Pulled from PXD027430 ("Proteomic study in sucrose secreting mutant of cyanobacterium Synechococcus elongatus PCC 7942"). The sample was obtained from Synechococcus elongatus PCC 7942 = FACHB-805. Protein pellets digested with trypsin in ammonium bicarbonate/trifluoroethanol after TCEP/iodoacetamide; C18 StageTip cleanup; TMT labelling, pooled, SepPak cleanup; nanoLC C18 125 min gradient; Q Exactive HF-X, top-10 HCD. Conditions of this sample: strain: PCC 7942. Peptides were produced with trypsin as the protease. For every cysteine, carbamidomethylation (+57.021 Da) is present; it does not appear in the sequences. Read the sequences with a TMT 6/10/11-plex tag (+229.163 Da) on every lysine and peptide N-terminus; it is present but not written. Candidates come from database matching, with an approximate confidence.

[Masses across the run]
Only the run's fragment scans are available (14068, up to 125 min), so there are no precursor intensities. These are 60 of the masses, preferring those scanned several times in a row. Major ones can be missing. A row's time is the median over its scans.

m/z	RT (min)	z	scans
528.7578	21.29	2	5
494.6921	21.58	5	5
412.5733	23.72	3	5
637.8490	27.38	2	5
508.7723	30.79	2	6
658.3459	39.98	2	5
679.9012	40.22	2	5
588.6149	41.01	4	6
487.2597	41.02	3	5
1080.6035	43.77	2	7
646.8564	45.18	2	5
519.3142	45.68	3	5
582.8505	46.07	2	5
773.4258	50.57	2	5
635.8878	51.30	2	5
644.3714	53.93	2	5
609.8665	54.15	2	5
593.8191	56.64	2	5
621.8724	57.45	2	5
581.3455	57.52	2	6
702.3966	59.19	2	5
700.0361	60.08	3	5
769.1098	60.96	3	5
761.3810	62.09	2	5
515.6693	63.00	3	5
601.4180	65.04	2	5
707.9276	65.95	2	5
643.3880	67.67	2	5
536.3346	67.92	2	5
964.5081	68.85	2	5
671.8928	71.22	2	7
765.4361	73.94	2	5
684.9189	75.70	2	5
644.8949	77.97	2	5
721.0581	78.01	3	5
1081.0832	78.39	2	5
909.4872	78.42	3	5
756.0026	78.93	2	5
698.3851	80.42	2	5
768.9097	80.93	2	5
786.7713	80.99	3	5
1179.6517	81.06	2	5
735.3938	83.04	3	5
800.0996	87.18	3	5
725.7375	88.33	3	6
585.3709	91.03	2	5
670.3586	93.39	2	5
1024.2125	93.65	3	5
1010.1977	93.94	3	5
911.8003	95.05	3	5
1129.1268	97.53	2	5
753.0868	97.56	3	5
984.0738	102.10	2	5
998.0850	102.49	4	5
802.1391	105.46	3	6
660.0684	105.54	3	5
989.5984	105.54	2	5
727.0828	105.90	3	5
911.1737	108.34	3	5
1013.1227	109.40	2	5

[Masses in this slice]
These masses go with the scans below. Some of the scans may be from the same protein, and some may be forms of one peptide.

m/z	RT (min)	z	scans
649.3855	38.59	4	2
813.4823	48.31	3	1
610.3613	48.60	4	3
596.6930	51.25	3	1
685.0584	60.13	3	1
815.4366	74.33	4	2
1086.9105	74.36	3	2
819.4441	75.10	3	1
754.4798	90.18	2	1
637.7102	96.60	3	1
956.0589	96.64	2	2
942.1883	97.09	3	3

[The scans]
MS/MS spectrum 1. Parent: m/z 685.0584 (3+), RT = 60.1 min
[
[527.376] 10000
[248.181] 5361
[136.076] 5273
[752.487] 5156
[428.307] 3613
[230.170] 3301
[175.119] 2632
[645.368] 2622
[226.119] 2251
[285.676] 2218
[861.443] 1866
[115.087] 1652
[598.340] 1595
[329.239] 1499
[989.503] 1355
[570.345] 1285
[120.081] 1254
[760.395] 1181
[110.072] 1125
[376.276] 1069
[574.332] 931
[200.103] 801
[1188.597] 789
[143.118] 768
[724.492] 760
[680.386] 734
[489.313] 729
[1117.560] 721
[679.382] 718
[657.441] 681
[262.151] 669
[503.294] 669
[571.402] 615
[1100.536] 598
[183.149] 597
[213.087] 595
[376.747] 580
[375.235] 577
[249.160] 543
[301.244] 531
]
Match: VVVPQIAQQTDAAQLSR, high
Fragment ions: 175.119 (y(1)); 262.151 (y(2)); 375.235 (y(3)); 503.294 (y(4)); 574.332 (y(5)); 645.368 (y(6)); 760.395 (y(7)); 861.443 (y(8)); 989.503 (y(9)); 1117.560 (y(10)); 1188.597 (y(11)); 329.239 (b(1)); 428.307 (b(2)); 527.376 (b(3)); 752.487 (b(5)); 1100.536 (y(10)-NH3); 301.244 (a(1)); 724.492 (a(5)); 679.382 (prec-NH3+++); 200.103 (int. AQ); 226.119 (int. PQ); 230.170 (whole tag)

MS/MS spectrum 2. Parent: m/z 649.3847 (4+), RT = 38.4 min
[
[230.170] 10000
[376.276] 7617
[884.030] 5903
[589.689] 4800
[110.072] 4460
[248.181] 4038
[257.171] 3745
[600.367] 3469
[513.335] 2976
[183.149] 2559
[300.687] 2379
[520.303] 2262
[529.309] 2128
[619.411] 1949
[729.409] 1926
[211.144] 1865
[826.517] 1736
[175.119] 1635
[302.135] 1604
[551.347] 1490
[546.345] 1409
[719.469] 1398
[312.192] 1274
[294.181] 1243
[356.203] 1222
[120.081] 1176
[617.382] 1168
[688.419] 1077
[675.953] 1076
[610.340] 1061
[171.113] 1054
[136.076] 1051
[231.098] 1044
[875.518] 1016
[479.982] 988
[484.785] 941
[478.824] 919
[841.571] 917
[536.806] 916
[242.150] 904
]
Match: RNVKPIALSVDDVESHK, high
Fragment ions: 376.276 (y(1)); 513.335 (y(2)); 257.171 (y(2)++); 600.367 (y(3)); 300.687 (y(3)++); 729.409 (y(4)); 478.824 (b(4)++); 619.411 (b(7)++); 675.953 (b(8)++); 719.469 (b(9)++); 479.982 (b(9)+++); 826.517 (b(11)++); 551.347 (b(11)+++); 884.030 (b(12)++); 589.689 (b(12)+++); 356.203 (y(4)-H2O++); 242.150 (b(2)-NH3++); 875.518 (b(12)-NH3++); 183.149 (int. PI-CO); 211.144 (int. PI); 302.135 (int. SVD); 110.072 (immonium H); 230.170 (whole tag)

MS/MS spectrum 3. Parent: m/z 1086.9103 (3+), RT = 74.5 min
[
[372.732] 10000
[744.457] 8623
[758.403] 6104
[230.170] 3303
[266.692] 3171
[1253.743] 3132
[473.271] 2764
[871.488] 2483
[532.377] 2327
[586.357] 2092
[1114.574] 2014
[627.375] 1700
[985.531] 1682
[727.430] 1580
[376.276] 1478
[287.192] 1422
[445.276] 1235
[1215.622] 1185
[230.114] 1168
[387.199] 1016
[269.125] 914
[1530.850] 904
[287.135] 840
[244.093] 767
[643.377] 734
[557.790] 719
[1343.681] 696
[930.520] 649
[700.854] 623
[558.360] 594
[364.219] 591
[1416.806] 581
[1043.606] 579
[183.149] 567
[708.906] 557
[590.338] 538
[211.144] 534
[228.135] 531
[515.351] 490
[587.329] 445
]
Match: GWIGDINETQGTQVNYPILADPDRK, high
Fragment ions: 376.276 (y(1)); 532.377 (y(2)); 266.692 (y(2)++); 744.457 (y(4)); 372.732 (y(4)++); 930.520 (y(6)); 1043.606 (y(7)); 1253.743 (y(9)); 627.375 (y(9)++); 1416.806 (y(10)); 708.906 (y(10)++); 1530.850 (y(11)); 287.192 (b(1)); 473.271 (b(2)); 586.357 (b(3)); 643.377 (b(4)); 758.403 (b(5)); 871.488 (b(6)); 985.531 (b(7)); 1114.574 (b(8)); 1215.622 (b(9)); 1343.681 (b(10)); 515.351 (y(2)-NH3); 727.430 (y(4)-NH3); 364.219 (y(4)-NH3++); 445.276 (a(2)); 558.360 (a(3)); 183.149 (int. PI-CO); 211.144 (int. PI); 228.135 (int. IN); 230.114 (int. TQ); 244.093 (int. NE); 269.125 (int. TQG-H2O); 287.135 (int. TQG); 230.170 (whole tag)

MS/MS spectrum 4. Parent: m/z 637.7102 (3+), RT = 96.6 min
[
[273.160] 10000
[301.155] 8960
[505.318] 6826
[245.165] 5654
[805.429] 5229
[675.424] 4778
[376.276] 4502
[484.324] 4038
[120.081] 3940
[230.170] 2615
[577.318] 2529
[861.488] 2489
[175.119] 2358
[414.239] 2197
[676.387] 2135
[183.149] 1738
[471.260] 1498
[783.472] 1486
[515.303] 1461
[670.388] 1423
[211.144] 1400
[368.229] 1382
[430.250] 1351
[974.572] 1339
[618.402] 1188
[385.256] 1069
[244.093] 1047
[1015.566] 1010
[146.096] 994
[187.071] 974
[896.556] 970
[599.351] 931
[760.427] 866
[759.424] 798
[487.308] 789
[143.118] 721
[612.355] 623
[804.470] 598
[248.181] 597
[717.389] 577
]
Match: AEFVEPLLLADVPLR, high
Fragment ions: 175.119 (y(1)); 385.256 (y(3)); 484.324 (y(4)); 599.351 (y(5)); 670.388 (y(6)); 783.472 (y(7)); 896.556 (y(8)); 505.318 (y(9)++); 430.250 (b(2)); 577.318 (b(3)); 676.387 (b(4)); 805.429 (b(5)); 1015.566 (b(7)); 368.229 (y(3)-NH3); 120.081 (immonium F); 230.170 (whole tag)
Looks chimeric with: GLDPFFTALAETQLR, 3+, precursor 636.69. Ions: 515.303 (b(3)); 612.355 (b(4)); 717.389 (y(6)); 759.424 (b(5))

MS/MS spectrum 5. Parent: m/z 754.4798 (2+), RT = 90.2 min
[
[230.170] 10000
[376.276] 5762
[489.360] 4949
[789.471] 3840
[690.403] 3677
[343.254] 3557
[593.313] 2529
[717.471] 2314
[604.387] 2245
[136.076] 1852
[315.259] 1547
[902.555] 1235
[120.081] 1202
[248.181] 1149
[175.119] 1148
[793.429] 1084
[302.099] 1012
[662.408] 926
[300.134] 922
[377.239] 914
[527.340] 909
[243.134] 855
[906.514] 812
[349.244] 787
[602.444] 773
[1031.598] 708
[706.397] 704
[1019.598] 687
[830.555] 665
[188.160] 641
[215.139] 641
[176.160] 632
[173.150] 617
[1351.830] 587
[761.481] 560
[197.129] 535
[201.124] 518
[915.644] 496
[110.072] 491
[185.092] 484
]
Match: FTDLSLLLK, high
Fragment ions: 376.276 (y(1)); 489.360 (y(2)); 602.444 (y(3)); 915.644 (y(6)); 377.239 (b(1)); 593.313 (b(3)); 706.397 (b(4)); 793.429 (b(5)); 906.514 (b(6)); 1019.598 (b(7)); 349.244 (a(1)); 120.081 (immonium F); 230.170 (whole tag)

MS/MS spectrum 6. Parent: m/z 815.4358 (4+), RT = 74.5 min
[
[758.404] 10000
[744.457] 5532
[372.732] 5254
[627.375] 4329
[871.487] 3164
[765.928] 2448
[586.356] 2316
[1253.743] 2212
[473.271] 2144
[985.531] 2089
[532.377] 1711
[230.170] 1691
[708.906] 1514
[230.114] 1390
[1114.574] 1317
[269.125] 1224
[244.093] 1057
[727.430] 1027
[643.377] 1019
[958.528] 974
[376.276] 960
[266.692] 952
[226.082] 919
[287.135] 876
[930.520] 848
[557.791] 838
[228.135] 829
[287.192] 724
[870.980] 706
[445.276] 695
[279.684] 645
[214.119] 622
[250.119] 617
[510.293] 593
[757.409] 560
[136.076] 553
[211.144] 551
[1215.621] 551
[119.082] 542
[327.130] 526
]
Same neutral mass as scan 3, at another charge and at about the same time. The peaks in common include scan 3's y(2), y(2)++, y(4), y(4)++, y(6), y(9), y(9)++ and y(10)++.
Match: GWIGDINETQGTQVNYPILADPDRK, high
Fragment ions: 376.276 (y(1)); 532.377 (y(2)); 266.692 (y(2)++); 744.457 (y(4)); 372.732 (y(4)++); 930.520 (y(6)); 1253.743 (y(9)); 627.375 (y(9)++); 708.906 (y(10)++); 765.928 (y(11)++); 958.528 (y(15)++); 287.192 (b(1)); 473.271 (b(2)); 586.356 (b(3)); 643.377 (b(4)); 758.404 (b(5)); 871.487 (b(6)); 985.531 (b(7)); 1114.574 (b(8)); 1215.621 (b(9)); 727.430 (y(4)-NH3); 757.409 (y(11)-NH3++); 870.980 (y(13)-NH3++); 445.276 (a(2)); 211.144 (int. PI); 214.119 (int. VN); 226.082 (int. NE-H2O); 228.135 (int. IN); 230.114 (int. TQ); 244.093 (int. NE); 269.125 (int. TQG-H2O); 287.135 (int. TQG); 510.293 (int. PILAD); 136.076 (immonium Y); 230.170 (whole tag)

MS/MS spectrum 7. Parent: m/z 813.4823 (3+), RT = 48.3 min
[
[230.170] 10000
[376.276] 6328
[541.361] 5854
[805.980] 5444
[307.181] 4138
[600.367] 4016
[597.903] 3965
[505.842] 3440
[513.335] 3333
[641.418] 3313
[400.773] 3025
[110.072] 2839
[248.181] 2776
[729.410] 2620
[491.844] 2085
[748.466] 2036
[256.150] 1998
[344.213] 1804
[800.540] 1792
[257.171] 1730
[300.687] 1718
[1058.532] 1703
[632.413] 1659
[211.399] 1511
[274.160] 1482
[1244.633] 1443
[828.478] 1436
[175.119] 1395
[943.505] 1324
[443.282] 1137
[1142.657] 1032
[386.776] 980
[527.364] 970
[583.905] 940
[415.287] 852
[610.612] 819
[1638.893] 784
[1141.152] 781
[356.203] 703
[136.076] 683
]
Relative to scan 2, this peptide measures about 156.08 Da lighter. The peaks in common include that scan's y(1), y(2), y(2)++, y(3), y(3)++ and y(4). Moved by the same mass, divided by the ion's charge: that scan's b(4)++ to 400.773 (b(3)++ here), b(7)++ to 541.361 (b(6)++ here), b(8)++ to 597.903 (b(7)++ here), b(9)++ to 641.418 (b(8)++ here), b(11)++ to 748.466 (b(10)++ here).
Match: NVKPIALSVDDVESHK, high
Fragment ions: 376.276 (y(1)); 513.335 (y(2)); 257.171 (y(2)++); 600.367 (y(3)); 300.687 (y(3)++); 729.410 (y(4)); 828.478 (y(5)); 943.505 (y(6)); 1058.532 (y(7)); 1244.633 (y(9)); 1638.893 (y(13)); 344.213 (b(1)); 443.282 (b(2)); 800.540 (b(3)); 400.773 (b(3)++); 505.842 (b(5)++); 541.361 (b(6)++); 597.903 (b(7)++); 641.418 (b(8)++); 748.466 (b(10)++); 805.980 (b(11)++); 356.203 (y(4)-H2O++); 632.413 (b(8)-H2O++); 415.287 (a(2)); 110.072 (immonium H); 230.170 (whole tag)

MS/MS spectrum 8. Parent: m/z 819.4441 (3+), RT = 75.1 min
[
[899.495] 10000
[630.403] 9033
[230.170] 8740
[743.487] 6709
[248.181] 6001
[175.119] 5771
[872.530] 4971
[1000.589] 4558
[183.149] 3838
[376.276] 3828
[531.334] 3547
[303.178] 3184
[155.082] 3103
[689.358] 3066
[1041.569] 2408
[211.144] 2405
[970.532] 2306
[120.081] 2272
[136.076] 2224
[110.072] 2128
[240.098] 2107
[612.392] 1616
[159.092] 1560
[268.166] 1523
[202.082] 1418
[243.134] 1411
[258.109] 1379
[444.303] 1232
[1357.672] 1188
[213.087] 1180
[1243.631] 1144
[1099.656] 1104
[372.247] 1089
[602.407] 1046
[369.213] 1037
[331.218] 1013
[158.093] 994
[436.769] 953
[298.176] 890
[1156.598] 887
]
Match: TLSVLEQVNSDAAPISAVEQR, high
Fragment ions: 175.119 (y(1)); 303.178 (y(2)); 689.358 (y(6)); 899.495 (y(8)); 970.532 (y(9)); 1041.569 (y(10)); 1156.598 (y(11)); 1243.631 (y(12)); 1357.672 (y(13)); 331.218 (b(1)); 444.303 (b(2)); 531.334 (b(3)); 630.403 (b(4)); 743.487 (b(5)); 872.530 (b(6)); 1000.589 (b(7)); 1099.656 (b(8)); 158.093 (y(1)-NH3); 612.392 (b(4)-H2O); 602.407 (a(4)); 183.149 (int. PI-CO); 202.082 (int. NS); 211.144 (int. PI); 240.098 (int. EQ-H2O); 243.134 (int. LE); 258.109 (int. EQ); 298.176 (int. PIS); 369.213 (int. APIS); 230.170 (whole tag)

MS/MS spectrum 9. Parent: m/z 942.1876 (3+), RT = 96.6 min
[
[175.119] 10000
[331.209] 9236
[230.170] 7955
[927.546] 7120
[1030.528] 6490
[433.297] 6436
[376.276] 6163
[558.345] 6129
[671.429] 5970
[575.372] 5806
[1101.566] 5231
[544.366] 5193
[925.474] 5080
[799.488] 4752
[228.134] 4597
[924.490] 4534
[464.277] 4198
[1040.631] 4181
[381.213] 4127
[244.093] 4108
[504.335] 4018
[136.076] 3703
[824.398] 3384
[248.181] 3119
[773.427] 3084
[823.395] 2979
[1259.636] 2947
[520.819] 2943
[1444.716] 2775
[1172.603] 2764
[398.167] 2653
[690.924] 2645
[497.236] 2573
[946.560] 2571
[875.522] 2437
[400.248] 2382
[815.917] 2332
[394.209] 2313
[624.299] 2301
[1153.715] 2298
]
Match: QTVLQQLLNLGQSAAGAESLQAQAR, high
Fragment ions: 175.119 (y(1)); 773.427 (y(7)); 1030.528 (y(10)); 1101.566 (y(11)); 1172.603 (y(12)); 1259.636 (y(13)); 1444.716 (y(15)); 558.345 (b(3)); 671.429 (b(4)); 799.488 (b(5)); 927.546 (b(6)); 1040.631 (b(7)); 1153.715 (b(8)); 230.170 (whole tag)

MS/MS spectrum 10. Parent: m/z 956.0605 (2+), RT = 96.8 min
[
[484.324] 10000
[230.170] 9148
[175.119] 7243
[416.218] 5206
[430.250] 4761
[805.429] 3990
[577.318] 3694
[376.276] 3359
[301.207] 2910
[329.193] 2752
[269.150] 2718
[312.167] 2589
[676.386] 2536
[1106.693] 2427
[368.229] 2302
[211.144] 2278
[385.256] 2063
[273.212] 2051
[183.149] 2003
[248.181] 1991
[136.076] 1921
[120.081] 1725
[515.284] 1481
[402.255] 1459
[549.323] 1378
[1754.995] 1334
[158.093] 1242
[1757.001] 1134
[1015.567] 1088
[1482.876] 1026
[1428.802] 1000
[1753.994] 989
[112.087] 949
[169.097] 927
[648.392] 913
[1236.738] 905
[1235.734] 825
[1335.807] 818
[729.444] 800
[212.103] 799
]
The same neutral mass as scan 4, at another charge and at about the same time. Shared peaks include scan 4's b(2), b(3), b(4), b(5), b(7), y(1), y(3) and y(4).
Match: AEFVEPLLLADVPLR, high
Fragment ions: 175.119 (y(1)); 385.256 (y(3)); 484.324 (y(4)); 1106.693 (y(10)); 1235.734 (y(11)); 301.207 (b(1)); 430.250 (b(2)); 577.318 (b(3)); 676.386 (b(4)); 805.429 (b(5)); 1015.567 (b(7)); 158.093 (y(1)-NH3); 368.229 (y(3)-NH3); 273.212 (a(1)); 402.255 (a(2)); 549.323 (a(3)); 648.392 (a(4)); 183.149 (int. PL-CO); 211.144 (int. PL); 112.087 (immonium R-NH3); 120.081 (immonium F); 230.170 (whole tag); 1236.738 (y(11) M+1)

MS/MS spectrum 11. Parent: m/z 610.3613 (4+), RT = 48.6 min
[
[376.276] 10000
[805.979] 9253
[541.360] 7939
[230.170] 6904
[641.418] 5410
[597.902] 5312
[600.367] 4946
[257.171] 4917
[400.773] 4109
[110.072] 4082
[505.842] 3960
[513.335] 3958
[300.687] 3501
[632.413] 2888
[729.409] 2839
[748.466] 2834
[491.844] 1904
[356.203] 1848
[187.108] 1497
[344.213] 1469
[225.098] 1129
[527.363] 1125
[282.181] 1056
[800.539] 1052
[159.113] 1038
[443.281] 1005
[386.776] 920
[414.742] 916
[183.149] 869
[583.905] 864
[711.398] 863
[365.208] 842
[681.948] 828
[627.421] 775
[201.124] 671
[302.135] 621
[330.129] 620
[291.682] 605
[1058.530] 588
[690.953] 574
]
The same neutral mass as scan 7, in a different charge state and at about the same time. Shared peaks include that scan's b(11)++, y(1), y(2), y(2)++, y(3), y(3)++, y(4) and y(7).
Match: NVKPIALSVDDVESHK, high
Fragment ions: 376.276 (y(1)); 513.335 (y(2)); 257.171 (y(2)++); 600.367 (y(3)); 300.687 (y(3)++); 729.409 (y(4)); 365.208 (y(4)++); 414.742 (y(5)++); 1058.530 (y(7)); 344.213 (b(1)); 443.281 (b(2)); 800.539 (b(3)); 400.773 (b(3)++); 505.842 (b(5)++); 541.360 (b(6)++); 597.902 (b(7)++); 641.418 (b(8)++); 690.953 (b(9)++); 748.466 (b(10)++); 805.979 (b(11)++); 291.682 (y(3)-H2O++); 711.398 (y(4)-H2O); 356.203 (y(4)-H2O++); 632.413 (b(8)-H2O++); 681.948 (b(9)-H2O++); 159.113 (int. SV-CO); 187.108 (int. SV); 201.124 (int. LS); 225.098 (int. SH); 282.181 (int. PIA); 302.135 (int. SVD); 330.129 (int. VDD); 110.072 (immonium H); 230.170 (whole tag)

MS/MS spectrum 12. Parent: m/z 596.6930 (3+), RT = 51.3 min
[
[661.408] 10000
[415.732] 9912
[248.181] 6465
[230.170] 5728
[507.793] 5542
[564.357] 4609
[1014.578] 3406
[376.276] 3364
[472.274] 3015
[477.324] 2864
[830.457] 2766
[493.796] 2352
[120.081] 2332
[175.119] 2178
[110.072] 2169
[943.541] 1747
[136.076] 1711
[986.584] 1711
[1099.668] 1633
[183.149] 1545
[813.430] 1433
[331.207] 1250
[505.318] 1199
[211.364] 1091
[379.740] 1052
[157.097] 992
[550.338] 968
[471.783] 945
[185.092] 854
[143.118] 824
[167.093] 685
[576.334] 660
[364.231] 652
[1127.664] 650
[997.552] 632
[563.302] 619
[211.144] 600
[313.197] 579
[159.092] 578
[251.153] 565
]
Match: DRLTDLAIPSTK, high
Fragment ions: 376.276 (y(1)); 477.324 (y(2)); 564.357 (y(3)); 661.408 (y(4)); 331.207 (y(4)++); 251.153 (b(2)++); 830.457 (b(5)); 415.732 (b(5)++); 943.541 (b(6)); 472.274 (b(6)++); 1014.578 (b(7)); 507.793 (b(7)++); 1127.664 (b(8)); 813.430 (b(5)-NH3); 997.552 (b(7)-NH3); 986.584 (a(7)); 1099.668 (a(8)); 157.097 (int. PS-CO); 183.149 (int. IP-CO); 185.092 (int. PS); 211.144 (int. IP); 230.170 (whole tag)

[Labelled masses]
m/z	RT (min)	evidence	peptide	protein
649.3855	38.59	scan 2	RNVKPIALSVDDVESHK	1-Cys peroxiredoxin (Q31KE0)
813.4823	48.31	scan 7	NVKPIALSVDDVESHK	1-Cys peroxiredoxin (Q31KE0)
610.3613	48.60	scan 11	NVKPIALSVDDVESHK	1-Cys peroxiredoxin (Q31KE0)
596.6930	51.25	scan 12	DRLTDLAIPSTK	Iron-regulated ABC transporter permease protein SufD (Q31MF2)
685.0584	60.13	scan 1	VVVPQIAQQTDAAQLSR	Iron-regulated ABC transporter permease protein SufD (Q31MF2)
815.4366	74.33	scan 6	GWIGDINETQGTQVNYPILADPDRK	1-Cys peroxiredoxin (Q31KE0)
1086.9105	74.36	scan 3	GWIGDINETQGTQVNYPILADPDRK	1-Cys peroxiredoxin (Q31KE0)
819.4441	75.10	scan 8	TLSVLEQVNSDAAPISAVEQR	Iron-regulated ABC transporter permease protein SufD (Q31MF2)
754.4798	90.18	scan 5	FTDLSLLLK	Iron-regulated ABC transporter permease protein SufD (Q31MF2)
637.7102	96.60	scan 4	AEFVEPLLLADVPLR	Iron-regulated ABC transporter permease protein SufD (Q31MF2)
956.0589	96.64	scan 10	AEFVEPLLLADVPLR	Iron-regulated ABC transporter permease protein SufD (Q31MF2)
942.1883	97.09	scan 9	QTVLQQLLNLGQSAAGAESLQAQAR	Iron-regulated ABC transporter permease protein SufD (Q31MF2)

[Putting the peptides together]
- Scans 1, 4, 5, 8, 9, 10 and 12: 6 peptides of Iron-regulated ABC transporter permease protein SufD (Synpcc7942_1737, Q31MF2). These scans cover residues 2-59, 65-73, 85-99 and 332-348 of its 442 residues.
- Scans 2, 3, 6, 7 and 11: 3 peptides of 1-Cys peroxiredoxin (Synpcc7942_2449, Q31KE0). These scans cover residues 62-103 of its 211 residues.